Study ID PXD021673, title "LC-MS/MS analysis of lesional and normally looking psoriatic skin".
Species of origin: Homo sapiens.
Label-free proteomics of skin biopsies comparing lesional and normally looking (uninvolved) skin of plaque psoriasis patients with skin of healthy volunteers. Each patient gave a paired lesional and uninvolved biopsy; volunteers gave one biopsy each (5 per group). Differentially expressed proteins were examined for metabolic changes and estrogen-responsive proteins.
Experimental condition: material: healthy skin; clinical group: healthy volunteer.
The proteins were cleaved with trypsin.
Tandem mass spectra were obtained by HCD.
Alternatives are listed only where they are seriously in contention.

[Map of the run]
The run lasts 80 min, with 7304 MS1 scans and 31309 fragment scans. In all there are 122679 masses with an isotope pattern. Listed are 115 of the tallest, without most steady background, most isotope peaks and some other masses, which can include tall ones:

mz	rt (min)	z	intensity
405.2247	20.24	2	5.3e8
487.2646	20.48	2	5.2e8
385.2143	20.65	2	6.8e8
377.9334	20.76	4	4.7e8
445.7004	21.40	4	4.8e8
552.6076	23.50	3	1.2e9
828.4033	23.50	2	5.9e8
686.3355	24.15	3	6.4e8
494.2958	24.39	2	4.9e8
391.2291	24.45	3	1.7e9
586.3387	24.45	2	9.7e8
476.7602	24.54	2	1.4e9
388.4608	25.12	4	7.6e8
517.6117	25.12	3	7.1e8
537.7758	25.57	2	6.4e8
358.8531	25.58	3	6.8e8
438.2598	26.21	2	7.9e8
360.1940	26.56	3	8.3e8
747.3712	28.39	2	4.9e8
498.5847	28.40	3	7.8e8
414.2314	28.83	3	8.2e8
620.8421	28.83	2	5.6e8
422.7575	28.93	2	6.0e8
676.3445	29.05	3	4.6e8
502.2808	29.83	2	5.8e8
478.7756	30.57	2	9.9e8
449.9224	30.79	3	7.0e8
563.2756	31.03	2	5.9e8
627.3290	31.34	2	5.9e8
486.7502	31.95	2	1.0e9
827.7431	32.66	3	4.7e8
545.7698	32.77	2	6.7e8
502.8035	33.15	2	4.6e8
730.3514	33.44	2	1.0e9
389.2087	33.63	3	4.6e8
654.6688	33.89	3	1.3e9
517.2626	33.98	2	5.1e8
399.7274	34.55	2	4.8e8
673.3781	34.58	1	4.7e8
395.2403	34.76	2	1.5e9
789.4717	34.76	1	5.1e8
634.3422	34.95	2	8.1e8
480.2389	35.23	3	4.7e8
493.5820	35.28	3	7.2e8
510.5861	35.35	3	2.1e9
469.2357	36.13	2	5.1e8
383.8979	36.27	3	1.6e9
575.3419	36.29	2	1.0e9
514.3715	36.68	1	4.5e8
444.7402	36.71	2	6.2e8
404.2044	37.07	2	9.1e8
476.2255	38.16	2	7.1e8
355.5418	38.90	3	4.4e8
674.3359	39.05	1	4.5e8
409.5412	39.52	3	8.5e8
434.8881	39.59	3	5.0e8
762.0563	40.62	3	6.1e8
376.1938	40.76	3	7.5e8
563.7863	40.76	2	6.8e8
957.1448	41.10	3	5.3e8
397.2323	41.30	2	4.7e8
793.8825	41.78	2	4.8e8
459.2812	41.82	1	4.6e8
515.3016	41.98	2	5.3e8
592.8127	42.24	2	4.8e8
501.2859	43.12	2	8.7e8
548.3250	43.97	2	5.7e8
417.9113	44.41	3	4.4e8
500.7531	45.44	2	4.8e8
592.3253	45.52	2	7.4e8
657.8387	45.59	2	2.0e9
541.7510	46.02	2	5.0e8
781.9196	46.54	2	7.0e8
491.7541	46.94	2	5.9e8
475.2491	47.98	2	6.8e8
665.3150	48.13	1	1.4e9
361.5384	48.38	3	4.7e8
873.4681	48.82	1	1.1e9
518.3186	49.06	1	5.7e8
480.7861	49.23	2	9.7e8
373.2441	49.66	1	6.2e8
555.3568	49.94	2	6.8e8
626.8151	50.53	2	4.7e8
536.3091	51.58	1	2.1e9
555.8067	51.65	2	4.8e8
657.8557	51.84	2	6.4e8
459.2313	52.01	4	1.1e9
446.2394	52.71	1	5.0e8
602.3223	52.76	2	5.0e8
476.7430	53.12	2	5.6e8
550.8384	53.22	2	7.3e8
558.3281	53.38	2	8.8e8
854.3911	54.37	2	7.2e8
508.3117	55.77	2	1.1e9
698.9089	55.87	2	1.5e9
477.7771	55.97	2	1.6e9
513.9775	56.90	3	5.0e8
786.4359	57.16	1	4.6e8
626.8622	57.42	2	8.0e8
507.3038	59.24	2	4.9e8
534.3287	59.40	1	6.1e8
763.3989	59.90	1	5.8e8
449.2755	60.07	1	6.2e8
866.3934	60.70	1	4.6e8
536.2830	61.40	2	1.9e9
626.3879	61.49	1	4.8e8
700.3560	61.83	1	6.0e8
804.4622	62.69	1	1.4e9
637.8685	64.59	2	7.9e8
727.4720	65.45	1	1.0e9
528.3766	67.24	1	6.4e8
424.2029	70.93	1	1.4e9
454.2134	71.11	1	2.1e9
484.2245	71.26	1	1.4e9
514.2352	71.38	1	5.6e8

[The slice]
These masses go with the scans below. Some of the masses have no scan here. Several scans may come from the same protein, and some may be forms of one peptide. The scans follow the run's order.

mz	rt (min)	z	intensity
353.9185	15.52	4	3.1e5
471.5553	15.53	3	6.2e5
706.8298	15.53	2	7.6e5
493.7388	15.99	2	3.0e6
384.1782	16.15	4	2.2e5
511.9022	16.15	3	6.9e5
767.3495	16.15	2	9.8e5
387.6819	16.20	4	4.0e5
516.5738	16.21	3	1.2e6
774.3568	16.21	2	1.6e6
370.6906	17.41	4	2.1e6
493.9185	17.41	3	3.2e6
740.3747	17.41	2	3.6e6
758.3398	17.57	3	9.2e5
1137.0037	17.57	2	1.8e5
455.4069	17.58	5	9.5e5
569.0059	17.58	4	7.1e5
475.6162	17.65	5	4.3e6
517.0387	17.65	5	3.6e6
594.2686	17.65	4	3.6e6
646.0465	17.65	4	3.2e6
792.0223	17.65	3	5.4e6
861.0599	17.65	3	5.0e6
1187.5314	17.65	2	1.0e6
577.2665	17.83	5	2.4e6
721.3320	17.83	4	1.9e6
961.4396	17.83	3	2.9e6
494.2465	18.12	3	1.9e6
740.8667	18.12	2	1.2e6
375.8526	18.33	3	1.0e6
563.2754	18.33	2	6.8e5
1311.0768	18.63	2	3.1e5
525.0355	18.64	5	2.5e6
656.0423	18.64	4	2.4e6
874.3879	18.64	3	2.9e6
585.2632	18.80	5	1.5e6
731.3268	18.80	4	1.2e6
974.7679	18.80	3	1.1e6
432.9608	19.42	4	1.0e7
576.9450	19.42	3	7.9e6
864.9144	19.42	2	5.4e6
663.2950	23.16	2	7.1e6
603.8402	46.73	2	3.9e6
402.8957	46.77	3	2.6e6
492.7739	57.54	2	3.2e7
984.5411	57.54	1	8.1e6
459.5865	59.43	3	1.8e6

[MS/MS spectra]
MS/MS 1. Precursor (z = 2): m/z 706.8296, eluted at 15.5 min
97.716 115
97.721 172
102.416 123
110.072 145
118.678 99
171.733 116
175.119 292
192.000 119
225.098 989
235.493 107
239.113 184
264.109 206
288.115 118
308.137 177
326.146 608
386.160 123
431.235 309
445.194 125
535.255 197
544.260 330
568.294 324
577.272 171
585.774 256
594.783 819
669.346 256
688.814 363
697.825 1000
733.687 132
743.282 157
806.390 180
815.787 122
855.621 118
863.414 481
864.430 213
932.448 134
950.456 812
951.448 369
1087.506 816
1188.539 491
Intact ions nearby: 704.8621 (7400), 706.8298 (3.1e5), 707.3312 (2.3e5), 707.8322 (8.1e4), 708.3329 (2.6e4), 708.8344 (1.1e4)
Call: SHTHSGHTHGQAR
Certainty: 99%
Alternative assignments: none
From: Filaggrin-2 (FLG2, Q5D862)
Ions assigned: imm H = 110.07, y1 = 175.12, b2 = 225.10, HT internal = 239.11, b3-H2O = 308.14, b3 = 326.15, y4 = 431.24, b4-H2O = 445.19, y10-H2O++ = 535.26, y10++ = 544.26, y5 = 568.29, y11-H2O++ = 585.77, y11++ = 594.78, y6 = 669.35, precursor-H2O++ = 697.83, y7 = 806.39, y8 = 863.41, y9-H2O = 932.45, y9 = 950.46, y10 = 1087.51, y11 = 1188.54

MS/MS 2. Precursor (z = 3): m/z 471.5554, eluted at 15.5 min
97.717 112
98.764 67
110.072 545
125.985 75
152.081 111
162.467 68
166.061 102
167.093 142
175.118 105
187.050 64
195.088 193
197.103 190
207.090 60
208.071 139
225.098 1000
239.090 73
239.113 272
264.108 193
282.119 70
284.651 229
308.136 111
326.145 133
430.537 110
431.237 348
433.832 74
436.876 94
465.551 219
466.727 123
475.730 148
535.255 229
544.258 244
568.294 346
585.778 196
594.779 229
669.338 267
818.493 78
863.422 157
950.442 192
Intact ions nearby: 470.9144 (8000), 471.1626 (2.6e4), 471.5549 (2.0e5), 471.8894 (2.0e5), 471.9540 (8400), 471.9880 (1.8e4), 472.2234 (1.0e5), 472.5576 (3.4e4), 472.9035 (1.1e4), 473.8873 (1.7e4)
The same neutral mass as scan 1, in a different charge state and at about the same time. The peaks in common include that scan's y1, y4, y5, y6, y8, y9, y10++ and y11++.
Call: SHTHSGHTHGQAR
Certainty: 99%
Alternative assignments: none
From: Filaggrin-2 (FLG2, Q5D862)
Ions assigned: imm H = 110.07, GH-CO internal = 167.09, y1 = 175.12, GH internal = 195.09, a2 = 197.10, b2-H2O = 207.09, b2 = 225.10, HT internal = 239.11, HSG-H2O internal = 264.11, HSG internal = 282.12, y5++ = 284.65, b3-H2O = 308.14, b3 = 326.15, y4 = 431.24, precursor-H2O+++ = 465.55, y9-H2O++ = 466.73, y9++ = 475.73, y10-H2O++ = 535.26, y10++ = 544.26, y5 = 568.29, y11-H2O++ = 585.78, y11++ = 594.78, y6 = 669.34, y8 = 863.42, y9 = 950.44

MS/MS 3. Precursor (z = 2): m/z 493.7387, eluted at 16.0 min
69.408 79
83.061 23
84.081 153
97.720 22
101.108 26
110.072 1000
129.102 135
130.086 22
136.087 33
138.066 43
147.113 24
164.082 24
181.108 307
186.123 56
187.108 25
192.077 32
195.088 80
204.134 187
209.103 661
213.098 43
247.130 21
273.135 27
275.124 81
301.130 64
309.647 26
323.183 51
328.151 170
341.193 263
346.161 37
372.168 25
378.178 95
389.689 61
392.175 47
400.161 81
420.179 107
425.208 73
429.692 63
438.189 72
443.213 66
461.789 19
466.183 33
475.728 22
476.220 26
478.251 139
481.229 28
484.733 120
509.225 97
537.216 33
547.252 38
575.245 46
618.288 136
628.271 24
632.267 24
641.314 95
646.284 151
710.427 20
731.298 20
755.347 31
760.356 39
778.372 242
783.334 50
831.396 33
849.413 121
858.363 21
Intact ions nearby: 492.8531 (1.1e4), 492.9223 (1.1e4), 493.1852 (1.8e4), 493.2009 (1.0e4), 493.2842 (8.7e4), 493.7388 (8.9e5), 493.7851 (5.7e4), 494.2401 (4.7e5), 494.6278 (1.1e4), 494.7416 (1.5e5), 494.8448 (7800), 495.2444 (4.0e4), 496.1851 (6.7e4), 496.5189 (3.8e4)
Call: HAHYHHGK
Certainty: 99%
Alternative assignments: none
From: Filaggrin-2 (FLG2, Q5D862)
Ions assigned: imm K-NH3 = 84.08, imm K = 101.11, imm H = 110.07, y1-H2O = 129.10, y1-NH3 = 130.09, y1 = 147.11, a2 = 181.11, y2-H2O = 186.12, y2-NH3 = 187.11, HG internal = 195.09, y2 = 204.13, b2 = 209.10, HH-CO internal = 247.13, HY-CO internal = 273.14, HH internal = 275.12, HY internal = 301.13, y3-H2O = 323.18, b3-H2O = 328.15, y3 = 341.19, b3 = 346.16, AHY internal = 372.17, y6++ = 389.69, b6++ = 392.18, y7++ = 425.21, HYH internal = 438.19, y4 = 478.25, a4 = 481.23, precursor-H2O++ = 484.73, b4 = 509.23, HYHH internal = 575.25, a5 = 618.29, b5-H2O = 628.27, y5 = 641.31, b5 = 646.28, y6 = 778.37, y7 = 849.41

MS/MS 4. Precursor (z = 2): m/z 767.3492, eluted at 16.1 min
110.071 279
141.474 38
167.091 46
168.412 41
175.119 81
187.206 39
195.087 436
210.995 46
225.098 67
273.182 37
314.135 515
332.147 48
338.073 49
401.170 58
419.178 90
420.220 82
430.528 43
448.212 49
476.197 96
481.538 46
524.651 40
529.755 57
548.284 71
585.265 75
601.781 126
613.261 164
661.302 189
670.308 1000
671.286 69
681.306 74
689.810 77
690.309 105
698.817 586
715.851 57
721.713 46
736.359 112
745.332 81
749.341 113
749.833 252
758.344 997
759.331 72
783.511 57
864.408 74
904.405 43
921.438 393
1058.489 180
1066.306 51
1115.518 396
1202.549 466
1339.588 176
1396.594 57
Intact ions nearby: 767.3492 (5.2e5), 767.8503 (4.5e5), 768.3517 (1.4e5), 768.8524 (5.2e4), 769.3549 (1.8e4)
Call: HGHSGHGQSTQTGSR
Certainty: 99%
Alternative assignments: none
From: Filaggrin-2 (FLG2, Q5D862)
Ions assigned: imm H = 110.07, a2 = 167.09, y1 = 175.12, b2 = 195.09, HS internal = 225.10, b3-H2O = 314.14, b3 = 332.15, b4-H2O = 401.17, b4 = 419.18, y4 = 420.22, b5 = 476.20, y10++ = 529.76, y5 = 548.28, a6 = 585.27, y12++ = 601.78, b6 = 613.26, y13-H2O++ = 661.30, y13++ = 670.31, b14-H2O++ = 671.29, y14-H2O++ = 689.81, y14-NH3++ = 690.31, y14++ = 698.82, y7 = 736.36, precursor-H2O++ = 758.34, y8 = 864.41, y9-NH3 = 904.41, y9 = 921.44, y10 = 1058.49, y11 = 1115.52, y12 = 1202.55

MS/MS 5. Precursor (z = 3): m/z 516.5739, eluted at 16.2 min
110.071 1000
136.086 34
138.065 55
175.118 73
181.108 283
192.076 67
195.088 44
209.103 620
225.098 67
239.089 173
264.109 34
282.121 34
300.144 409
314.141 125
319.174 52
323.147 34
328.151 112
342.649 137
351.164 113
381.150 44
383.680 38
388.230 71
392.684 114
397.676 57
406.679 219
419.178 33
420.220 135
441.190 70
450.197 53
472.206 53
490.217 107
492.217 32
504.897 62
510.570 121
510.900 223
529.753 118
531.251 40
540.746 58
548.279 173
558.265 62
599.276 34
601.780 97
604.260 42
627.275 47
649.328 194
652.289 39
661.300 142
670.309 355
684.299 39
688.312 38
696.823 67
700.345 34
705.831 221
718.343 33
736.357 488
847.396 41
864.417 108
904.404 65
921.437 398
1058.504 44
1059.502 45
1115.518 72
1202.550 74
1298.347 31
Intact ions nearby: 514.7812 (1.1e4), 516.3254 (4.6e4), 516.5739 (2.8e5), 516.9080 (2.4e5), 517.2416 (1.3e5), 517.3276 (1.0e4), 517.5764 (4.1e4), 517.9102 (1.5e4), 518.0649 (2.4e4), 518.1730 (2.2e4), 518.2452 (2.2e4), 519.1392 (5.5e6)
Call: HAHSGHGQSTQTGSR
Certainty: 99%
Alternative assignments: none
From: Filaggrin-2 (FLG2, Q5D862)
Ions assigned: imm H = 110.07, y1 = 175.12, a2 = 181.11, GH internal = 195.09, b2 = 209.10, HS internal = 225.10, HSG-H2O internal = 264.11, HSG internal = 282.12, b6++ = 314.14, y3 = 319.17, HGQ internal = 323.15, b3-H2O = 328.15, b7++ = 342.65, b8-H2O++ = 397.68, b8++ = 406.68, HSGH internal = 419.18, y4 = 420.22, b9-H2O++ = 441.19, b9++ = 450.20, b5-H2O = 472.21, b5 = 490.22, precursor-H2O+++ = 510.57, precursor-NH3+++ = 510.90, y10++ = 529.75, y5-NH3 = 531.25, y5 = 548.28, y11++ = 558.27, a6 = 599.28, y12++ = 601.78, b6 = 627.28, y6 = 649.33, y13-H2O++ = 661.30, y13++ = 670.31, b7 = 684.30, y14-H2O++ = 696.82, y14++ = 705.83, y7-H2O = 718.34, y7 = 736.36, y8-NH3 = 847.40, y8 = 864.42, y9-NH3 = 904.40, y9 = 921.44, y10 = 1058.50, y10 isotope = 1059.50, y11 = 1115.52, y12 = 1202.55

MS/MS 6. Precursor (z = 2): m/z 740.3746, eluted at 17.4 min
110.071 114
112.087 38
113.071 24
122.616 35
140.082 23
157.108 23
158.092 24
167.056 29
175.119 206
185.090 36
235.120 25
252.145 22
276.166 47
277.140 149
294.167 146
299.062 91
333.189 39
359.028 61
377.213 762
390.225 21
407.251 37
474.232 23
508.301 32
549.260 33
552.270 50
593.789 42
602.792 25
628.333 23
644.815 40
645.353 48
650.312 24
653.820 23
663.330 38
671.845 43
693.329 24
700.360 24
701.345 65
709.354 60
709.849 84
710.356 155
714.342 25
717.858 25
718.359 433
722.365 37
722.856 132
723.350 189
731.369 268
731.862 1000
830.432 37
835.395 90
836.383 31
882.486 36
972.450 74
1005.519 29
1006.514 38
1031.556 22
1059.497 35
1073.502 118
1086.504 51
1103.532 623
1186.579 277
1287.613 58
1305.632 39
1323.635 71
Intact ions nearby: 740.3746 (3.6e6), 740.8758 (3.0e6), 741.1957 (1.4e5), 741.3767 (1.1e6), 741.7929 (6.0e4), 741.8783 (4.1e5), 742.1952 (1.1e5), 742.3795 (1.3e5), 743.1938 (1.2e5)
Call: HRITHGQTGDTTR
Certainty: 99%
Alternative assignments: none
From: Filaggrin-2 (FLG2, Q5D862)
Ions assigned: imm H = 110.07, imm R-NH3 = 112.09, y1-H2O = 157.11, y1-NH3 = 158.09, y1 = 175.12, y2 = 276.17, b2-NH3 = 277.14, b2 = 294.17, y3 = 377.21, b3-NH3 = 390.23, b3 = 407.25, y4-H2O = 474.23, b4 = 508.30, y5 = 549.26, b10++ = 552.27, y11++ = 593.79, b11++ = 602.79, b5-NH3 = 628.33, b5 = 645.35, y6 = 650.31, y12-NH3++ = 663.33, y12++ = 671.85, precursor-H2O++ = 731.37, precursor-NH3++ = 731.86, b7 = 830.43, y8 = 835.40, y9 = 972.45, y10 = 1073.50, b10-NH3 = 1086.50, b10 = 1103.53, y11 = 1186.58, b12-H2O = 1287.61, b12 = 1305.63

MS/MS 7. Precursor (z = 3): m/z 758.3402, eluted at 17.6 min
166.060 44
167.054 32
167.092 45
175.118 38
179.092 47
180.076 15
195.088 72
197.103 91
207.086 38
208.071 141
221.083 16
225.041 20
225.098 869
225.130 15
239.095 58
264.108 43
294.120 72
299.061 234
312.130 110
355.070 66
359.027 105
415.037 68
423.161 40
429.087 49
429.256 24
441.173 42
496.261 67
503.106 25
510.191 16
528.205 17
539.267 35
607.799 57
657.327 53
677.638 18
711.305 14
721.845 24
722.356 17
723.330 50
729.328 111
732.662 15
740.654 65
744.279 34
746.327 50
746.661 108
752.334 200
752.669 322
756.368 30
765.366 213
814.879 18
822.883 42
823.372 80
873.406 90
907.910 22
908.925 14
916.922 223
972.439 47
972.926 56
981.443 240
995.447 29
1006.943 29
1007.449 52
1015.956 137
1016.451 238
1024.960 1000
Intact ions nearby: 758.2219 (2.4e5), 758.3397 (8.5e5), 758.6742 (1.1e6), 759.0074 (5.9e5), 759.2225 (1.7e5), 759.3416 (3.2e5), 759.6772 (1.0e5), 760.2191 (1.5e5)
Call: SHSESTDSEVHSGGSHRPHSR
Certainty: 99%
Alternative assignments: none
From: Filaggrin-2 (FLG2, Q5D862)
Ions assigned: y1 = 175.12, a2 = 197.10, b2-H2O = 207.09, b2 = 225.10, b3-H2O = 294.12, b3 = 312.13, b4-H2O = 423.16, b4 = 441.17, y4 = 496.26, b5-H2O = 510.19, b5 = 528.21, y10++ = 539.27, y11++ = 607.80, y12++ = 657.33, y20+++ = 729.33, b7 = 744.28, precursor-H2O+++ = 752.33, precursor-NH3+++ = 752.67, y14-H2O++ = 756.37, y14++ = 765.37, y15++ = 822.88, y16++ = 873.41, y17-H2O++ = 907.91, y17++ = 916.92, y18-H2O++ = 972.44, y18-NH3++ = 972.93, y18++ = 981.44, y19-H2O++ = 1015.96, y19-NH3++ = 1016.45, y19++ = 1024.96

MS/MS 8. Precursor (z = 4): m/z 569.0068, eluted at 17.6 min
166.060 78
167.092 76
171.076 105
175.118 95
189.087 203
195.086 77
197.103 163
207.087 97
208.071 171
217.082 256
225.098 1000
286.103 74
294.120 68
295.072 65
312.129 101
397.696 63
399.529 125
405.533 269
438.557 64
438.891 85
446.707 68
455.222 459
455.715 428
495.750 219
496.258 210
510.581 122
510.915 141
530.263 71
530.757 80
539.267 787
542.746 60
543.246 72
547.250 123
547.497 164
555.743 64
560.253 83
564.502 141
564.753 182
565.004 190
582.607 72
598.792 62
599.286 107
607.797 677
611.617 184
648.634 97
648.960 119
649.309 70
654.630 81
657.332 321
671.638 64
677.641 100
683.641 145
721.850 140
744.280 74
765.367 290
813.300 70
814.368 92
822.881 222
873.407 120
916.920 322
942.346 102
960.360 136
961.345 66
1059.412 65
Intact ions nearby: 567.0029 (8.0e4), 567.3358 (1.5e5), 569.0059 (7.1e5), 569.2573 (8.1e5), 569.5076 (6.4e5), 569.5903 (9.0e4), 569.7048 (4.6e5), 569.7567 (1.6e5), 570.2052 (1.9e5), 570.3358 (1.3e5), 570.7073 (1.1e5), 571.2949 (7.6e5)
Same neutral mass as scan 7, in a different charge state and at about the same time. The peaks in common include scan 7's y4, y10++, y11++, y12++, y14++, y15++, y16++ and y17++.
Call: SHSESTDSEVHSGGSHRPHSR
Certainty: 99%
Alternative assignments: none
From: Filaggrin-2 (FLG2, Q5D862)
Ions assigned: ST-H2O internal = 171.08, y1 = 175.12, ST internal = 189.09, a2 = 197.10, b2-H2O = 207.09, SE internal = 217.08, b2 = 225.10, b3-H2O = 294.12, b3 = 312.13, y11+++ = 405.53, y12+++ = 438.56, y12+++ isotope = 438.89, y9++ = 495.75, y4 = 496.26, y14+++ = 510.58, y14+++ isotope = 510.92, y10-H2O++ = 530.26, y10-NH3++ = 530.76, y10++ = 539.27, y20++++ = 547.25, y20++++ isotope = 547.50, precursor-H2O++++ = 564.50, precursor-NH3++++ = 564.75, precursor-NH3++++ isotope = 565.00, y16+++ = 582.61, y11-H2O++ = 598.79, y11-NH3++ = 599.29, y11++ = 607.80, y17+++ = 611.62, y18+++ = 654.63, y12++ = 657.33, y19+++ = 683.64, y13++ = 721.85, b7 = 744.28, y14++ = 765.37, b8-H2O = 813.30, y15-NH3++ = 814.37, y15++ = 822.88, y16++ = 873.41, y17++ = 916.92, b9-H2O = 942.35, b9 = 960.36, b10 = 1059.41

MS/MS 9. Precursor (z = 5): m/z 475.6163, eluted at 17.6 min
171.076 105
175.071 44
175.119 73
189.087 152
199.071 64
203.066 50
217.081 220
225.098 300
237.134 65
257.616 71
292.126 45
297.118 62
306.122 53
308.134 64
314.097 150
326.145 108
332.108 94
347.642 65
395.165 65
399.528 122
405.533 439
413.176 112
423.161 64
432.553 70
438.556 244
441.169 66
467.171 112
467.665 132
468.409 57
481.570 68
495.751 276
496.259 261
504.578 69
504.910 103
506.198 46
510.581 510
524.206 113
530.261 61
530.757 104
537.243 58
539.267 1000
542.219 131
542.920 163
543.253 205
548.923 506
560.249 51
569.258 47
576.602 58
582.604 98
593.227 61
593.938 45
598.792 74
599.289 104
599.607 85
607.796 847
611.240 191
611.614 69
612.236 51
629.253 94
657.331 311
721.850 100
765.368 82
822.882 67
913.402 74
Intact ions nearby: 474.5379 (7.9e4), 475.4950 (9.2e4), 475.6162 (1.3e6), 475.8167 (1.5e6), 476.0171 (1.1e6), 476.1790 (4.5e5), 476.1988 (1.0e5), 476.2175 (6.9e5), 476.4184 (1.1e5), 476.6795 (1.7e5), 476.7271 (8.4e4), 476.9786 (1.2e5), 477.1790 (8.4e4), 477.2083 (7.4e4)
Relative to scan 7, the neutral mass is about 101.05 Da heavier. Recurring here: that scan's y1, y4, y10++, y11++, y12++, y14++ and y15++. Moved by the same mass: scan 7's b2 to 326.15 (b3 here), b3 to 413.18 (b4 here), b4 to 542.22 (b5 here), b5 to 629.25 (b6 here).
Call: TSHSESTDSEVHSGGSHRPHSR
Certainty: 99%
Alternative assignments: none
From: Filaggrin-2 (FLG2, Q5D862)
Ions assigned: b2-H2O = 171.08, DS-CO internal = 175.07, y1 = 175.12, b2 = 189.09, SE-H2O internal = 199.07, DS internal = 203.07, SE internal = 217.08, SH internal = 225.10, VH internal = 237.13, b6-H2O++ = 306.12, b3-H2O = 308.13, DSE-H2O internal = 314.10, b3 = 326.15, DSE internal = 332.11, b4-H2O = 395.17, y11+++ = 405.53, b4 = 413.18, b8++ = 423.16, y12+++ = 438.56, SHSE internal = 441.17, y13+++ = 481.57, y9++ = 495.75, y4 = 496.26, y14+++ = 510.58, b5-H2O = 524.21, y10-H2O++ = 530.26, y10-NH3++ = 530.76, y10++ = 539.27, b5 = 542.22, y15+++ = 548.92, y16+++ = 582.60, y11-H2O++ = 598.79, y11-NH3++ = 599.29, y11++ = 607.80, b6-H2O = 611.24, y17+++ = 611.61, b6 = 629.25, y12++ = 657.33, y13++ = 721.85, y14++ = 765.37, y15++ = 822.88

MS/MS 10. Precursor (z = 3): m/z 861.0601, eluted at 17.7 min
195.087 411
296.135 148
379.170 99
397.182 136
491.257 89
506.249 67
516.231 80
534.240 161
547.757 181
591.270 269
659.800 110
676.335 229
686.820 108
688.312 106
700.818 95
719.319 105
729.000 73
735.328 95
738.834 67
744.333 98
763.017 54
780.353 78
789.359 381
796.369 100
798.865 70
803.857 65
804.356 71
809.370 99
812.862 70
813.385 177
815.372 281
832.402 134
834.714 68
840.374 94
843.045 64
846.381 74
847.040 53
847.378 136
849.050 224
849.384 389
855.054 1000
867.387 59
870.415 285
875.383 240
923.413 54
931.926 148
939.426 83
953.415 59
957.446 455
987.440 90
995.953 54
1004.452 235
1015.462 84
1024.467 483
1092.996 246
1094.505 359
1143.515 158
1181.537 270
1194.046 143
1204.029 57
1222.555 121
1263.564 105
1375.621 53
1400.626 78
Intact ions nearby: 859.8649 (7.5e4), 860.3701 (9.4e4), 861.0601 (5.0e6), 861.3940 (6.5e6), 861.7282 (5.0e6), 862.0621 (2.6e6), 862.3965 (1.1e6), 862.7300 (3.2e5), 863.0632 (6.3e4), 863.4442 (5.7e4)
Call: HGTTHGQIGDTTGHSHSGHGQSTQR
Certainty: 99%
Alternative assignments: none
From: Filaggrin-2 (FLG2, Q5D862)
Ions assigned: b2 = 195.09, b3 = 296.14, b4-H2O = 379.17, b4 = 397.18, y4 = 491.26, a5 = 506.25, b5-H2O = 516.23, b5 = 534.24, y10++ = 547.76, y12++ = 659.80, y6 = 676.34, y13++ = 688.31, b14++ = 700.82, b7 = 719.32, b15-H2O++ = 735.33, y14++ = 738.83, b15++ = 744.33, y15-H2O++ = 780.35, y15++ = 789.36, y7-NH3 = 796.37, b16-H2O++ = 803.86, b16-NH3++ = 804.36, b16++ = 812.86, b8-NH3 = 815.37, b8 = 832.40, b17-H2O++ = 847.38, precursor-H2O+++ = 855.05, y8 = 870.42, y17++ = 875.38, y18-NH3++ = 923.41, y18++ = 931.93, b19++ = 953.42, y9 = 957.45, y19++ = 995.95, b10 = 1004.45, y20-H2O++ = 1015.46, y20++ = 1024.47, y21++ = 1093.00, y10 = 1094.51, y22++ = 1143.52, y11 = 1181.54, y23++ = 1194.05, b24++ = 1204.03, y24++ = 1222.56, b13 = 1263.56, y13 = 1375.62, b14 = 1400.63

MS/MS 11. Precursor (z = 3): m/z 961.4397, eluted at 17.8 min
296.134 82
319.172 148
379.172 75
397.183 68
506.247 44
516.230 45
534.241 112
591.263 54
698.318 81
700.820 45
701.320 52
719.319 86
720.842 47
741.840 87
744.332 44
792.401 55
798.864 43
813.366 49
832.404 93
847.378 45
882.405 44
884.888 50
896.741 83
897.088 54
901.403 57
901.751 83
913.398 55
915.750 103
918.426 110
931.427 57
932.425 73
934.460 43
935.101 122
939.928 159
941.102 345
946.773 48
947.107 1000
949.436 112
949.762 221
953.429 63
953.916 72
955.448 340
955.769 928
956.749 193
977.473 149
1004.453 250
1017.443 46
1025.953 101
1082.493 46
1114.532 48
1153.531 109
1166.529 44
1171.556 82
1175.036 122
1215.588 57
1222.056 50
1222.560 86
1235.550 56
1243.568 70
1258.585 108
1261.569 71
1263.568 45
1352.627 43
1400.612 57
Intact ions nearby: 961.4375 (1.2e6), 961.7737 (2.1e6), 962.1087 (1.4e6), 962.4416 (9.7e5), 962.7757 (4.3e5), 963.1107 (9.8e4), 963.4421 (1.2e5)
Against scan 10, the neutral mass is about 301.14 Da heavier. Shared peaks include that scan's b4, b5, b7, b8, b10, b13, b14++ and b15++. Moved by the same mass, divided by the ion's charge: that scan's y4 to 792.40 (y7 here), y6 to 977.47 (y9 here), y8 to 1171.56 (y11 here), y9 to 1258.59 (y12 here), y15++ to 939.93 (y18++ here).
Call: HGTTHGQIGDTTGHSHSGHGQSTQR[+0.9840]GSR
Certainty: 85%
Alternative assignments: none
From: Filaggrin-2 (FLG2, Q5D862)
Ions assigned: b3 = 296.13, y3 = 319.17, b4-H2O = 379.17, b4 = 397.18, a5 = 506.25, b5-H2O = 516.23, b5 = 534.24, b6 = 591.26, b14++ = 700.82, b14++ isotope = 701.32, b7 = 719.32, y14++ = 741.84, b15++ = 744.33, y7 = 792.40, b8 = 832.40, b17-H2O++ = 847.38, b18++ = 884.89, y26+++ = 896.74, y27+++ = 915.75, y18++ = 939.93, precursor-NH3+++ = 955.77, y9 = 977.47, b10 = 1004.45, y20-NH3++ = 1017.44, y20++ = 1025.95, y21++ = 1082.49, y10 = 1114.53, y23-NH3++ = 1166.53, y11 = 1171.56, y23++ = 1175.04, y24++ = 1243.57, y12 = 1258.59, b13 = 1263.57

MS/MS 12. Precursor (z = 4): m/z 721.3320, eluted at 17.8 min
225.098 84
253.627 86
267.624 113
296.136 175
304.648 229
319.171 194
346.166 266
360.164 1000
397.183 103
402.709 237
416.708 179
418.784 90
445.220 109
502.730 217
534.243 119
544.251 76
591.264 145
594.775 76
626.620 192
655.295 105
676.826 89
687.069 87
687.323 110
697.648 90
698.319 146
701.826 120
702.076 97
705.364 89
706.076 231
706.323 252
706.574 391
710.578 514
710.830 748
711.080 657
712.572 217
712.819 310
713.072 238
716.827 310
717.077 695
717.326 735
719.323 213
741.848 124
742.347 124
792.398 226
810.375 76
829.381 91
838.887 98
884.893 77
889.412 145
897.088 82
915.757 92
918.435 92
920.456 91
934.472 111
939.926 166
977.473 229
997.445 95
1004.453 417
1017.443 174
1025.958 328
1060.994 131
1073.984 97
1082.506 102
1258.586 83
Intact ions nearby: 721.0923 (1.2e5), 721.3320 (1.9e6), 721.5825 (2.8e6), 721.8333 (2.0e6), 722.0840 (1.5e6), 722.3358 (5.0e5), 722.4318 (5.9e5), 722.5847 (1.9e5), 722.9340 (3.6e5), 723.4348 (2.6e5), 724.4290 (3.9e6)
The same neutral mass as scan 11, at another charge and at about the same time. Shared peaks include scan 11's y7, y9, y12, y14++, y18++, y20++, y21++ and y27+++.
Call: HGTTHGQIGDTTGHSHSGHGQSTQR[+0.9840]GSR
Certainty: 85%
Alternative assignments: none
From: Filaggrin-2 (FLG2, Q5D862)
Ions assigned: HS internal = 225.10, b5++ = 267.62, b3 = 296.14, y3 = 319.17, b7++ = 360.16, b4 = 397.18, b8++ = 416.71, b9++ = 445.22, b10++ = 502.73, b5 = 534.24, b11-H2O++ = 544.25, b6 = 591.26, b12-H2O++ = 594.78, y27++++ = 687.07, y27++++ isotope = 687.32, b21+++ = 697.65, y13++ = 698.32, y6 = 705.36, precursor-H2O++++ = 716.83, precursor-NH3++++ = 717.08, precursor-NH3++++ isotope = 717.33, b7 = 719.32, y14++ = 741.85, y14++ isotope = 742.35, y7 = 792.40, y15++ = 810.38, y24+++ = 829.38, y16++ = 838.89, b18++ = 884.89, y27+++ = 915.76, y8 = 920.46, y18++ = 939.93, y9 = 977.47, y19++ = 997.45, b10 = 1004.45, y20-NH3++ = 1017.44, y20++ = 1025.96, y21-NH3++ = 1073.98, y21++ = 1082.51, y12 = 1258.59

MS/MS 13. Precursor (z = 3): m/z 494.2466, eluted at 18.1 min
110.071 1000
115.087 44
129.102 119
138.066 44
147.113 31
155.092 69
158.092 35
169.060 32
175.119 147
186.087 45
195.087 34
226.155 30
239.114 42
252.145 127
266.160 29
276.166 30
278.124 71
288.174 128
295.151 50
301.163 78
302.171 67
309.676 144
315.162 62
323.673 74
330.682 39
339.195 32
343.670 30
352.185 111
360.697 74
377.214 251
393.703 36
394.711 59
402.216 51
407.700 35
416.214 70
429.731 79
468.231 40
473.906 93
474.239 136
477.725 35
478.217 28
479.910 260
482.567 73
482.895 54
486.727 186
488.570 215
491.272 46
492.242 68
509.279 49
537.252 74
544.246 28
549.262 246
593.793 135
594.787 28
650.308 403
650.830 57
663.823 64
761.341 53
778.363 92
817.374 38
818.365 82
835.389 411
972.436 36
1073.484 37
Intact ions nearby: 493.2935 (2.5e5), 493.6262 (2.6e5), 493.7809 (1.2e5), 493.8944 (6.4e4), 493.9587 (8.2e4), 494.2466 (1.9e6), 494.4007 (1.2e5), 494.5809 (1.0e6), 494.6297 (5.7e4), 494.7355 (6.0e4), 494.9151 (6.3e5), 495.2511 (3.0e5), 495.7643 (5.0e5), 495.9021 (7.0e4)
Against scan 6, this peptide measures about 0.98 Da heavier. Recurring here: scan 6's y1, y2, y3, y5, y6, y8 and y11++. Shifted by that mass: that scan's b2 to 295.15, b4 to 509.28.
Call: HR[+0.9840]ITHGQTGDTTR
Certainty: 90%
Alternative assignments: none
From: Filaggrin-2 (FLG2, Q5D862)
Ions assigned: imm H = 110.07, y1-NH3 = 158.09, y1 = 175.12, GQ internal = 186.09, HG internal = 195.09, TH internal = 239.11, y2 = 276.17, b2-NH3 = 278.12, b2 = 295.15, b5-NH3++ = 315.16, b5++ = 323.67, b6-NH3++ = 343.67, b6++ = 352.19, y3 = 377.21, b7-NH3++ = 407.70, b7++ = 416.21, y9-H2O++ = 477.73, y9-NH3++ = 478.22, y9++ = 486.73, precursor-NH3+++ = 488.57, b4-H2O = 491.27, y4 = 492.24, b4 = 509.28, y10++ = 537.25, b10-NH3++ = 544.25, y5 = 549.26, y11++ = 593.79, y6 = 650.31, y12-NH3++ = 663.82, y7-NH3 = 761.34, y7 = 778.36, y8-H2O = 817.37, y8-NH3 = 818.37, y8 = 835.39

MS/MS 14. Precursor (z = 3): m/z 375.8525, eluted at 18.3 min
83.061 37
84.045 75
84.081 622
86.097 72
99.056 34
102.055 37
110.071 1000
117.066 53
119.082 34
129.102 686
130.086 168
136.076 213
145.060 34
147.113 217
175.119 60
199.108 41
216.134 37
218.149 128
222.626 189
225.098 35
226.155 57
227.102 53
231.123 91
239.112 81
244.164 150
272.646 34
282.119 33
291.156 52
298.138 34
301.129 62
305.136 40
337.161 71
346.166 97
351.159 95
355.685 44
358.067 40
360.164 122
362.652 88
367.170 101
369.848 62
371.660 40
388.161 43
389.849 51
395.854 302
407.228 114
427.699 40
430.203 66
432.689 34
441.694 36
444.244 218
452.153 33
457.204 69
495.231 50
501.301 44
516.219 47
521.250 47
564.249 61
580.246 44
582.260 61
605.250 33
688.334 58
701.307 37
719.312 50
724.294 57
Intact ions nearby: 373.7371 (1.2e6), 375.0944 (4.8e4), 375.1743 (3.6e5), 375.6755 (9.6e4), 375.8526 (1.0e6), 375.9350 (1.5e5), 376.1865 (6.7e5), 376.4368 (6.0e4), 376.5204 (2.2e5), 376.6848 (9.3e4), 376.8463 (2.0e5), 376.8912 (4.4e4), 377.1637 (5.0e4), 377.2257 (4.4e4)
Call: HTQAGSHYPK
Certainty: 99%
Alternative assignments: none
From: Filaggrin-2 (FLG2, Q5D862)
Ions assigned: imm Q-NH3 = 84.05, imm K-NH3 = 84.08, imm H = 110.07, GS-CO internal = 117.07, y1-H2O = 129.10, y1-NH3 = 130.09, imm Y = 136.08, GS internal = 145.06, y1 = 147.11, SH internal = 225.10, y2-H2O = 226.16, b2 = 239.11, y2 = 244.16, y4++ = 272.65, GSH internal = 282.12, HY internal = 301.13, b7-H2O++ = 351.16, b7++ = 360.16, b3 = 367.17, precursor-H2O+++ = 369.85, SHY internal = 388.16, y3 = 407.23, b8-H2O++ = 432.69, b8++ = 441.69, b5 = 495.23, b6-H2O = 564.25, b6 = 582.26, y6 = 688.33, b7-H2O = 701.31, b7 = 719.31

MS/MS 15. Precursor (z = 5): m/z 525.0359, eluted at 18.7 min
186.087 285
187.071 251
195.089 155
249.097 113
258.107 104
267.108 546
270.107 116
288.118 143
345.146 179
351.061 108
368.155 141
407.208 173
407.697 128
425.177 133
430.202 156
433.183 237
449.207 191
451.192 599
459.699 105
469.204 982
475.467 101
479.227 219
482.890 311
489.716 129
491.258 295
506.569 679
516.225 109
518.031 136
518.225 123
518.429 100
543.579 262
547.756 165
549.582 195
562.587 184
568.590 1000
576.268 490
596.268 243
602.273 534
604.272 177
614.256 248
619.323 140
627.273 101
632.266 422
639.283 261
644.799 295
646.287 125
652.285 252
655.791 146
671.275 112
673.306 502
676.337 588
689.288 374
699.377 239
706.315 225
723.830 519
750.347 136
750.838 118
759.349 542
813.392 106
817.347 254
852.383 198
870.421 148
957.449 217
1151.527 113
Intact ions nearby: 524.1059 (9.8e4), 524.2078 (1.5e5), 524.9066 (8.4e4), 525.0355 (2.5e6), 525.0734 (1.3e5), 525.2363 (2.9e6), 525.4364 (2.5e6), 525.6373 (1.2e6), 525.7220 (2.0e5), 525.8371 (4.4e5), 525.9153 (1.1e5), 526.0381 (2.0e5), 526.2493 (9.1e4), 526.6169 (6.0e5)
Call: HETTYGQTGEATGHGHSGHGQSTQR
Certainty: 99%
Alternative assignments: none
From: Filaggrin-2 (FLG2, Q5D862)
Ions assigned: GQ internal = 186.09, GE internal = 187.07, GH internal = 195.09, b2-H2O = 249.10, GEA internal = 258.11, b2 = 267.11, TGE-H2O internal = 270.11, TGE internal = 288.12, b6++ = 345.15, b3 = 368.16, y12+++ = 430.20, y13+++ = 449.21, b4-H2O = 451.19, b8++ = 459.70, b4 = 469.20, y9++ = 479.23, y14+++ = 482.89, y4 = 491.26, y15+++ = 506.57, y10++ = 547.76, y16+++ = 549.58, y17+++ = 568.59, y11++ = 576.27, y18+++ = 602.27, a5 = 604.27, b5-H2O = 614.26, b5 = 632.27, y12++ = 644.80, b6-H2O = 671.28, y13++ = 673.31, y6 = 676.34, b6 = 689.29, y14++ = 723.83, y15-H2O++ = 750.35, y15-NH3++ = 750.84, y15++ = 759.35, y7 = 813.39, b7 = 817.35, y17++ = 852.38, y8 = 870.42, y9 = 957.45, y11 = 1151.53

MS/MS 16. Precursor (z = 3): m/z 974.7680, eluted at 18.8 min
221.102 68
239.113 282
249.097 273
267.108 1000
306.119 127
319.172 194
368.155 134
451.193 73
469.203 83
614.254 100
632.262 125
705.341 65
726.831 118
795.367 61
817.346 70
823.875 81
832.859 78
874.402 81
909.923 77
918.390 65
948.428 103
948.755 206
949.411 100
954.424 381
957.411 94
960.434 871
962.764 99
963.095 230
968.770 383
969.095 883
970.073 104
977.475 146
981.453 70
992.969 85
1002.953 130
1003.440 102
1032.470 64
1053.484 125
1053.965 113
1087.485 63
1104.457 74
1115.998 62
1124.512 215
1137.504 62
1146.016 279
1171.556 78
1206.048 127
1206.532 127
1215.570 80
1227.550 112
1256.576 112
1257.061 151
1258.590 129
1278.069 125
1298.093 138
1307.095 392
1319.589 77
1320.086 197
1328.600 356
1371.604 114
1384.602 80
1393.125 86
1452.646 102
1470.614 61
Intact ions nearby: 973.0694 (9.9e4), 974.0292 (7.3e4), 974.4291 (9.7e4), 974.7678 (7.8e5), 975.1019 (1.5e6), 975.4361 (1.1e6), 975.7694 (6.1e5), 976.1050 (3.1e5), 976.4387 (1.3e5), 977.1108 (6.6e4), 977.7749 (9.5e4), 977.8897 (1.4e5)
Against scan 15, the neutral mass is about 301.14 Da heavier. Shared peaks include that scan's b2, b3, b4, b5 and b7. Moved by the same mass, divided by the ion's charge: scan 15's y6 to 977.48 (y9 here), y8 to 1171.56 (y11 here), y9 to 1258.59 (y12 here), y11 to 1452.65 (y14 here), y11++ to 726.83 (y14++ here).
Call: HETTYGQTGEATGHGHSGHGQSTQR[+0.9840]GSR
Certainty: 75%
Alternative assignments: HETTYGQTGEATGHGHSGHGQ[+0.9840]STQRGSR, 5%; HETTYGQTGEATGHGHSGHGQSTQ[+0.9840]RGSR, 5%
Positional isomers that this scan does not fully resolve.
From: Filaggrin-2 (FLG2, Q5D862)
Ions assigned (best match): a2 = 239.11, b2-H2O = 249.10, b2 = 267.11, y3 = 319.17, b3 = 368.16, b4-H2O = 451.19, b4 = 469.20, b5-H2O = 614.25, b5 = 632.26, y14++ = 726.83, y15++ = 795.37, b7 = 817.35, y16++ = 823.88, b16++ = 832.86, y17++ = 874.40, y18++ = 909.92, b8 = 918.39, b9-H2O = 957.41, y9-NH3 = 960.43, precursor-H2O+++ = 968.77, precursor-NH3+++ = 969.10, y9 = 977.48, y20++ = 1002.95, y21++ = 1053.48, b10 = 1104.46, y23-NH3++ = 1137.50, y23++ = 1146.02, y11 = 1171.56, y24++ = 1227.55, y12 = 1258.59, y25++ = 1278.07, y26-H2O++ = 1319.59, y26-NH3++ = 1320.09, y26++ = 1328.60, y27-NH3++ = 1384.60, y27++ = 1393.13, y14 = 1452.65, b14 = 1470.61

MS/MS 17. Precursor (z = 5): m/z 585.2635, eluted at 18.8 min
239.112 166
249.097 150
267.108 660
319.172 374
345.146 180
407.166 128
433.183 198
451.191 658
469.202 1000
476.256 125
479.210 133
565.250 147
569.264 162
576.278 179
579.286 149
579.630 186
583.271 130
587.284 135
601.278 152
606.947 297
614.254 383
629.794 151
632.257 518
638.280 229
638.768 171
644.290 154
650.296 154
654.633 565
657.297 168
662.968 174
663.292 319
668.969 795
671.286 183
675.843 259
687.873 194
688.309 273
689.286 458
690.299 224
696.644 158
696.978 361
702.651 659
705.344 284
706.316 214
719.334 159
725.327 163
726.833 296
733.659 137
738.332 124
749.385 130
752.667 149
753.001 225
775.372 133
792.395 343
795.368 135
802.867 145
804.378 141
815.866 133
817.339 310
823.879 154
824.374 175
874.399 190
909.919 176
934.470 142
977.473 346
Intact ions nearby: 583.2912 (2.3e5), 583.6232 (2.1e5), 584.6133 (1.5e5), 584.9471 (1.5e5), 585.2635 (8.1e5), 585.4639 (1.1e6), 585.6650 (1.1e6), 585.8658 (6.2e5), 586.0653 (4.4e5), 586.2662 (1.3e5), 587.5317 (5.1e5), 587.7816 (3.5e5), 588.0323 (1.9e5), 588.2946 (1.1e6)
Relative to scan 15, this peptide measures about 301.14 Da heavier. Recurring here: scan 15's b2, b4, b5, b6, b6++ and b7. Moved by the same mass, divided by the ion's charge: scan 15's y4 to 792.40 (y7 here), y6 to 977.47 (y9 here), y9++ to 629.79 (y12++ here), y11++ to 726.83 (y14++ here), y12++ to 795.37 (y15++ here).
Call: HETTYGQTGEATGHGHSGHGQSTQR[+0.9840]GSR
Certainty: 85%
Alternative assignments: none
From: Filaggrin-2 (FLG2, Q5D862)
Ions assigned: a2 = 239.11, b2-H2O = 249.10, b2 = 267.11, y3 = 319.17, b6++ = 345.15, b4-H2O = 451.19, b4 = 469.20, y4 = 476.26, b9-H2O++ = 479.21, y17+++ = 583.27, y5-NH3 = 587.28, y18+++ = 606.95, b5-H2O = 614.25, y12++ = 629.79, b5 = 632.26, b12++ = 638.77, y20+++ = 668.97, b6 = 689.29, y21+++ = 702.65, y14++ = 726.83, y7-NH3 = 775.37, y7 = 792.40, y15++ = 795.37, b7 = 817.34, y16++ = 823.88, y16++ isotope = 824.37, y17++ = 874.40, y18++ = 909.92, y9 = 977.47

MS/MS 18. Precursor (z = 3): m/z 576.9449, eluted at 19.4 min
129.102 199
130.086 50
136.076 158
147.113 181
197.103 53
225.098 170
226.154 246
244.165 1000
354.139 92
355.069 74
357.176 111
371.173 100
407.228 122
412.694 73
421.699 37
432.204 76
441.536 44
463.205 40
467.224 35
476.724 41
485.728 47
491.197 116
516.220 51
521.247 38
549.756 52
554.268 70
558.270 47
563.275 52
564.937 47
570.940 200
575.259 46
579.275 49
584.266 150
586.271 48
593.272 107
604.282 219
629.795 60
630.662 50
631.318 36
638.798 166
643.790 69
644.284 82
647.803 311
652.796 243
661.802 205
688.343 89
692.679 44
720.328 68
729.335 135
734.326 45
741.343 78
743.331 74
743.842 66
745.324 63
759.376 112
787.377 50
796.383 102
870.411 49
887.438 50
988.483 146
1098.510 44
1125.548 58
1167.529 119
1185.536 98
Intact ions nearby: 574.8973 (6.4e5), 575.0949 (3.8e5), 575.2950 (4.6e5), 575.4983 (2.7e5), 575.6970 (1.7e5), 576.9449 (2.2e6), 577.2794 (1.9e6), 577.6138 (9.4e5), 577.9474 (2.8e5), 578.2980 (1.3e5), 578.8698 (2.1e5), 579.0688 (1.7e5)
Against scan 14, this peptide measures about 603.28 Da heavier. The peaks in common include scan 14's y1, y2, y3 and y6. Shifted by that mass, divided by the ion's charge: that scan's b5 to 1098.51 (b10 here), b6 to 1185.54 (b11 here), b7++ to 661.80 (b12++ here), b8++ to 743.33 (b13++ here).
Call: HSEHIHTQAGSHYPK
Certainty: 99%
Alternative assignments: none
From: Filaggrin-2 (FLG2, Q5D862)
Ions assigned: y1-H2O = 129.10, y1-NH3 = 130.09, imm Y = 136.08, y1 = 147.11, a2 = 197.10, b2 = 225.10, y2-H2O = 226.15, y2 = 244.17, b3 = 354.14, b6++ = 371.17, y3 = 407.23, b7-H2O++ = 412.69, b7++ = 421.70, a4 = 463.21, SEHI internal = 467.22, b8-H2O++ = 476.72, b8++ = 485.73, b4 = 491.20, b9++ = 521.25, b10++ = 549.76, y10-H2O++ = 554.27, y10++ = 563.28, precursor-H2O+++ = 570.94, b11-H2O++ = 584.27, b5-H2O = 586.27, b11++ = 593.27, b5 = 604.28, y5 = 631.32, b12-H2O++ = 652.80, b12++ = 661.80, y6 = 688.34, b13-H2O++ = 734.33, b6 = 741.34, b13++ = 743.33, y7 = 759.38, y14-H2O++ = 787.38, y14++ = 796.38, y8-NH3 = 870.41, y8 = 887.44, y9 = 988.48, b10 = 1098.51, y10 = 1125.55, b11-H2O = 1167.53, b11 = 1185.54

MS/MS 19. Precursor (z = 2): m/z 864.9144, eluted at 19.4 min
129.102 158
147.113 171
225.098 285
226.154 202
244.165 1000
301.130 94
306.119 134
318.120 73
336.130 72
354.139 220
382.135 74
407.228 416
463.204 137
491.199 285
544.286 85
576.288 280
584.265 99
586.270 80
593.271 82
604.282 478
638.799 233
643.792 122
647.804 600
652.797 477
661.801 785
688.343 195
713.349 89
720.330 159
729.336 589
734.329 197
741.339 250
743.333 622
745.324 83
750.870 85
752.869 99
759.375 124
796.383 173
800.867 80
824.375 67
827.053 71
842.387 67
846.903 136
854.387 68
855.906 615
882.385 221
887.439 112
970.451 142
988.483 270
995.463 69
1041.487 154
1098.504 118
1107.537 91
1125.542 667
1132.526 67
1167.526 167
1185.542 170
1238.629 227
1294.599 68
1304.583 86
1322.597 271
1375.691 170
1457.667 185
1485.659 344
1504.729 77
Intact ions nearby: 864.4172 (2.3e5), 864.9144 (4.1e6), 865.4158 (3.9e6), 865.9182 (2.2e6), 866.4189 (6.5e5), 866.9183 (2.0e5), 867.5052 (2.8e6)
Same neutral mass as scan 18, at another charge and at about the same time. Shared peaks include that scan's y2, y3, y6, y7, y8, y9, y10 and y14++.
Call: HSEHIHTQAGSHYPK
Certainty: 99%
Alternative assignments: none
From: Filaggrin-2 (FLG2, Q5D862)
Ions assigned: y1-H2O = 129.10, y1 = 147.11, b2 = 225.10, y2-H2O = 226.15, y2 = 244.17, HY internal = 301.13, b3-H2O = 336.13, b3 = 354.14, y3 = 407.23, a4 = 463.20, b4 = 491.20, y4 = 544.29, a5 = 576.29, b11-H2O++ = 584.27, b5-H2O = 586.27, b11++ = 593.27, b5 = 604.28, b12-H2O++ = 652.80, b12++ = 661.80, y6 = 688.34, a6 = 713.35, b13-H2O++ = 734.33, b6 = 741.34, b13++ = 743.33, y13++ = 752.87, y7 = 759.38, y14++ = 796.38, b7-H2O = 824.38, b7 = 842.39, precursor-H2O++ = 855.91, y8 = 887.44, b8 = 970.45, y9 = 988.48, b9 = 1041.49, b10 = 1098.50, y10-H2O = 1107.54, y10 = 1125.54, b11-H2O = 1167.53, b11 = 1185.54, y11 = 1238.63, a12 = 1294.60, b12-H2O = 1304.58, b12 = 1322.60, y12 = 1375.69, a13 = 1457.67, b13 = 1485.66, y13 = 1504.73

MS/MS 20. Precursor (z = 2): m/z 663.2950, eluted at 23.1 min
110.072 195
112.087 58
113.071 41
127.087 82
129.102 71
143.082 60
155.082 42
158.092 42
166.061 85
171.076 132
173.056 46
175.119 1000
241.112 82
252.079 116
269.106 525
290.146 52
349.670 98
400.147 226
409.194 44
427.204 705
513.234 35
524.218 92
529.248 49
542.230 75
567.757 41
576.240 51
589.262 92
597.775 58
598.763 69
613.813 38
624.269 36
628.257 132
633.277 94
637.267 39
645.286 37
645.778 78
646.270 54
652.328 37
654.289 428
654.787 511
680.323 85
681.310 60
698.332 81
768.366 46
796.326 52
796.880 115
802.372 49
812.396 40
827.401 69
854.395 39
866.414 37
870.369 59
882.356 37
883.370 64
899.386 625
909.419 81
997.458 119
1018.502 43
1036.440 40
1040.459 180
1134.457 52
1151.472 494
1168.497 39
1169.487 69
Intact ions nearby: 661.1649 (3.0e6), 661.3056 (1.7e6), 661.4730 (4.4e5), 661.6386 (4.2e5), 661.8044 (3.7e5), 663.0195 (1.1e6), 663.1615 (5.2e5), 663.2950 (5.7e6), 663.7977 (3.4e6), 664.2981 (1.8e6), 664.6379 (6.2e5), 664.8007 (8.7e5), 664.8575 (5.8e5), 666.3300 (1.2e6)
Call: MHMLDRDHDR
Certainty: 99%
Alternative assignments: none
From: Filaggrin-2 (FLG2, Q5D862)
Ions assigned: imm H = 110.07, imm R-NH3 = 112.09, y1-NH3 = 158.09, y1 = 175.12, a2 = 241.11, b2 = 269.11, y2 = 290.15, y5++ = 349.67, b3 = 400.15, y3-H2O = 409.19, y3 = 427.20, b4 = 513.23, y4-H2O = 524.22, y8++ = 529.25, y4 = 542.23, b9++ = 576.24, y9-NH3++ = 589.26, y9++ = 597.78, b5 = 628.26, precursor-H2O++ = 654.29, precursor-NH3++ = 654.79, y5-H2O = 680.32, y5-NH3 = 681.31, y5 = 698.33, y6-NH3 = 796.33, b7-NH3 = 882.36, b7 = 899.39, y7-NH3 = 909.42, b8 = 1036.44, y8-NH3 = 1040.46, b9 = 1151.47

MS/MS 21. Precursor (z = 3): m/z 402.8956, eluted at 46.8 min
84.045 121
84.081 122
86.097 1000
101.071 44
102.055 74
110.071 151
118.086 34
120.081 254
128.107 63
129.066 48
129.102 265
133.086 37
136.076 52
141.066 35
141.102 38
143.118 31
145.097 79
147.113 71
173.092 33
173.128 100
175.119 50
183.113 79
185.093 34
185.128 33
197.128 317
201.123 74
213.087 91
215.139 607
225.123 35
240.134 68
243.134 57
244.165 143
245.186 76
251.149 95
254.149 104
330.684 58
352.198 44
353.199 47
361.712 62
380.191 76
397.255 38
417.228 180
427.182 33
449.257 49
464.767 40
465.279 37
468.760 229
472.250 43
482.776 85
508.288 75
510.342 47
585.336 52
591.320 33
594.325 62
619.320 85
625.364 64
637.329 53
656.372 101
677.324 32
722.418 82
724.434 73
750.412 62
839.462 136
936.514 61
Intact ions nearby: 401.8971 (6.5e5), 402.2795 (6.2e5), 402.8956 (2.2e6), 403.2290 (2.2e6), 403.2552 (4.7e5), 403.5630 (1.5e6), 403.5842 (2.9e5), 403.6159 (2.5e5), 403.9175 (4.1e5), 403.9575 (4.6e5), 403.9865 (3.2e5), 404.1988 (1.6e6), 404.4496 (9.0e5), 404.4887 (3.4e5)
Call: ELLEKELHPV
Certainty: 99%
Alternative assignments: none
From: Filaggrin-2 (FLG2, Q5D862)
Ions assigned: imm E-H2O = 84.05, imm K-NH3 = 84.08, imm L/I = 86.10, a1 = 102.06, imm H = 110.07, y1 = 118.09, y2-H2O = 197.13, y2 = 215.14, b2-H2O = 225.12, b2 = 243.13, y3 = 352.20, y6-NH3++ = 353.20, y6++ = 361.71, ELH internal = 380.19, y7-H2O++ = 417.23, y4 = 465.28, y8++ = 482.78, KELH internal = 508.29, y5 = 594.33, y6 = 722.42

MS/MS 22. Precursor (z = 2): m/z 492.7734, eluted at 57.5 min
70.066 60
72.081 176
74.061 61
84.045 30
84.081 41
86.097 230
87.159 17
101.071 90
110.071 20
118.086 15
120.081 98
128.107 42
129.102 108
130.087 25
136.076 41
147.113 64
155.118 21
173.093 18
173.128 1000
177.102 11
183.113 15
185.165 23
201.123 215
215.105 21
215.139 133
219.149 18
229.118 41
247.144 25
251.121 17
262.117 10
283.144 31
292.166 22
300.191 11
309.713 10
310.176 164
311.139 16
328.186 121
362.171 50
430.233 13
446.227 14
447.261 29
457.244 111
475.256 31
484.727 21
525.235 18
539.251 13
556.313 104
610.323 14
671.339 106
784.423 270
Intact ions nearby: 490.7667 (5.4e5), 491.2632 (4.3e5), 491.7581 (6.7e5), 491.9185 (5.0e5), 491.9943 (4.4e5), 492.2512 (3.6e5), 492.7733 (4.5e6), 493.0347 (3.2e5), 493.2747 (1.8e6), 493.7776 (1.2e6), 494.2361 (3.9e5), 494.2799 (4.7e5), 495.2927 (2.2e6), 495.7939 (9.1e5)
Call: TVIDVFYK
Certainty: 99%
Alternative assignments: none
From: Filaggrin-2 (FLG2, Q5D862)
Ions assigned: imm V = 72.08, a1 = 74.06, imm K-NH3 = 84.08, imm L/I = 86.10, imm F = 120.08, y1-H2O = 129.10, y1-NH3 = 130.09, imm Y = 136.08, y1 = 147.11, a2 = 173.13, b2-H2O = 183.11, b2 = 201.12, VF-CO internal = 219.15, ID internal = 229.12, VF internal = 247.14, FY-CO internal = 283.14, y2-H2O = 292.17, y2 = 310.18, FY internal = 311.14, VID internal = 328.19, DVF internal = 362.17, y3 = 457.24, IDVF internal = 475.26, DVFY internal = 525.24, y4 = 556.31, y5 = 671.34, y6 = 784.42

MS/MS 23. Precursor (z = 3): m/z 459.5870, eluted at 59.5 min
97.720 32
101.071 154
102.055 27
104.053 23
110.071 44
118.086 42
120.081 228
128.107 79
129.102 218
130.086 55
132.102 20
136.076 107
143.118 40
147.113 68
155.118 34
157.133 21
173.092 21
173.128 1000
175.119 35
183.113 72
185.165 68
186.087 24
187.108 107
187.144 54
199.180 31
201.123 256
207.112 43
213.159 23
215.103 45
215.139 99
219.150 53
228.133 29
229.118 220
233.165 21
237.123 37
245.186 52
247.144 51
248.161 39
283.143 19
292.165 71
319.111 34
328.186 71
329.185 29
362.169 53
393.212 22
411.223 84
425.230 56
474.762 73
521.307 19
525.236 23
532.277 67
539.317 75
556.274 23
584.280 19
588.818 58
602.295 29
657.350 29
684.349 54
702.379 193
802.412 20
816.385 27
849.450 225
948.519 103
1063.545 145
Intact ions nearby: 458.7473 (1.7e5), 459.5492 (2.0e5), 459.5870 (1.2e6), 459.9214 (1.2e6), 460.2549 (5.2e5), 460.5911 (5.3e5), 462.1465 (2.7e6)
Against scan 22, this peptide measures about 392.21 Da heavier. The peaks in common include scan 22's b2 and y1. Shifted by that mass: scan 22's y2 to 702.38 (y5 here), y3 to 849.45 (y6 here), y4 to 948.52 (y7 here), y5 to 1063.55 (y8 here).
Call: TVIDVFYKYTK
Certainty: 99%
Alternative assignments: none
From: Filaggrin-2 (FLG2, Q5D862)
Ions assigned: imm F = 120.08, y1-H2O = 129.10, y1-NH3 = 130.09, imm Y = 136.08, y1 = 147.11, a2 = 173.13, b2-H2O = 183.11, VI-CO internal = 185.17, DV-CO internal = 187.11, b2 = 201.12, VI internal = 213.16, DV internal = 215.10, VF-CO internal = 219.15, ID internal = 229.12, VF internal = 247.14, y2 = 248.16, YK internal = 292.17, VID internal = 328.19, DVF internal = 362.17, y3-H2O = 393.21, y3 = 411.22, y6++ = 425.23, y7++ = 474.76, y4-H2O = 521.31, DVFY internal = 525.24, y8++ = 532.28, y4 = 539.32, YKYT internal = 556.27, y9++ = 588.82, FYKY internal = 602.30, y5 = 702.38, y6 = 849.45, y7 = 948.52, y8 = 1063.55

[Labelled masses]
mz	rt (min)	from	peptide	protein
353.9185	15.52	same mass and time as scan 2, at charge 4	SHTHSGHTHGQAR	FLG2
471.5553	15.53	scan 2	SHTHSGHTHGQAR	FLG2
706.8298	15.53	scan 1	SHTHSGHTHGQAR	FLG2
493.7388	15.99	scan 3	HAHYHHGK	FLG2
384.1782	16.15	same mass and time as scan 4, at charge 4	HGHSGHGQSTQTGSR	FLG2
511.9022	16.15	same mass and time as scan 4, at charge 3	HGHSGHGQSTQTGSR	FLG2
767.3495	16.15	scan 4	HGHSGHGQSTQTGSR	FLG2
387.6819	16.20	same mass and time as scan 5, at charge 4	HAHSGHGQSTQTGSR	FLG2
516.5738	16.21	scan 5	HAHSGHGQSTQTGSR	FLG2
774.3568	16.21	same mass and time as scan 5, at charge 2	HAHSGHGQSTQTGSR	FLG2
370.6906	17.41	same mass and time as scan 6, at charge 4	HRITHGQTGDTTR	FLG2
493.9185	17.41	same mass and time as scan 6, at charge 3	HRITHGQTGDTTR	FLG2
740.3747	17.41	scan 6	HRITHGQTGDTTR	FLG2
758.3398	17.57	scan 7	SHSESTDSEVHSGGSHRPHSR	FLG2
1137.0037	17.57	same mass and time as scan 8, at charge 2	SHSESTDSEVHSGGSHRPHSR	FLG2
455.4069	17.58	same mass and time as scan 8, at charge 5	SHSESTDSEVHSGGSHRPHSR	FLG2
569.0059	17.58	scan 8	SHSESTDSEVHSGGSHRPHSR	FLG2
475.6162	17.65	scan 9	TSHSESTDSEVHSGGSHRPHSR	FLG2
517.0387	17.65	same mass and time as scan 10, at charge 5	HGTTHGQIGDTTGHSHSGHGQSTQR	FLG2
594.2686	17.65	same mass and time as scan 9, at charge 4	TSHSESTDSEVHSGGSHRPHSR	FLG2
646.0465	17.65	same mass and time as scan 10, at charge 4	HGTTHGQIGDTTGHSHSGHGQSTQR	FLG2
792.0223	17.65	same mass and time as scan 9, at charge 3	TSHSESTDSEVHSGGSHRPHSR	FLG2
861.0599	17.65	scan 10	HGTTHGQIGDTTGHSHSGHGQSTQR	FLG2
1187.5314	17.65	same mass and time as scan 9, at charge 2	TSHSESTDSEVHSGGSHRPHSR	FLG2
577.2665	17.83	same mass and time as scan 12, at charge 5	HGTTHGQIGDTTGHSHSGHGQSTQR[+0.9840]GSR	FLG2
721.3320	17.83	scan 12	HGTTHGQIGDTTGHSHSGHGQSTQR[+0.9840]GSR	FLG2
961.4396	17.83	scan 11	HGTTHGQIGDTTGHSHSGHGQSTQR[+0.9840]GSR	FLG2
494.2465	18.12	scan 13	HR[+0.9840]ITHGQTGDTTR	FLG2
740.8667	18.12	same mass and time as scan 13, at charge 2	HR[+0.9840]ITHGQTGDTTR	FLG2
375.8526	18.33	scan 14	HTQAGSHYPK	FLG2
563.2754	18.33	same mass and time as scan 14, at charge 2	HTQAGSHYPK	FLG2
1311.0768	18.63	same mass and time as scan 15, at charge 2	HETTYGQTGEATGHGHSGHGQSTQR	FLG2
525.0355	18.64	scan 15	HETTYGQTGEATGHGHSGHGQSTQR	FLG2
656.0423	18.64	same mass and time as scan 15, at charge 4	HETTYGQTGEATGHGHSGHGQSTQR	FLG2
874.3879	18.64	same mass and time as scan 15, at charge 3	HETTYGQTGEATGHGHSGHGQSTQR	FLG2
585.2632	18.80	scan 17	HETTYGQTGEATGHGHSGHGQSTQR[+0.9840]GSR	FLG2
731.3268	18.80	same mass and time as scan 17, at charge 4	HETTYGQTGEATGHGHSGHGQSTQR[+0.9840]GSR	FLG2
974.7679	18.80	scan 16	HETTYGQTGEATGHGHSGHGQSTQR[+0.9840]GSR (site uncertain)	FLG2
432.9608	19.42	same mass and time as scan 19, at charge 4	HSEHIHTQAGSHYPK	FLG2
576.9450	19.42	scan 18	HSEHIHTQAGSHYPK	FLG2
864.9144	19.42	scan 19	HSEHIHTQAGSHYPK	FLG2
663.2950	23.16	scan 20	MHMLDRDHDR	FLG2
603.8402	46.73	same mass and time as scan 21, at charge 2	ELLEKELHPV	FLG2
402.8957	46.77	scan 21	ELLEKELHPV	FLG2
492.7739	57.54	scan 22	TVIDVFYK	FLG2
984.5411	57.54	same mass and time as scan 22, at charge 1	TVIDVFYK	FLG2
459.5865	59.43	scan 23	TVIDVFYKYTK	FLG2

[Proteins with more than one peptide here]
- Scans 1, 2, 3, 4, 5, 6, 7, 8, 9, 10, 11, 12, 13, 14, 15, 16, 17, 18, 19, 20, 21, 22 and 23: 17 peptides of Filaggrin-2 (FLG2, Q5D862). These scans cover residues 10-20, 35-44, 58-67, 1288-1302, 1324-1338, 1388-1415, 1478-1485, 1540-1552, 1574-1595, 1617-1644, 1741-1753 and 1780-1794 of its 2391 residues.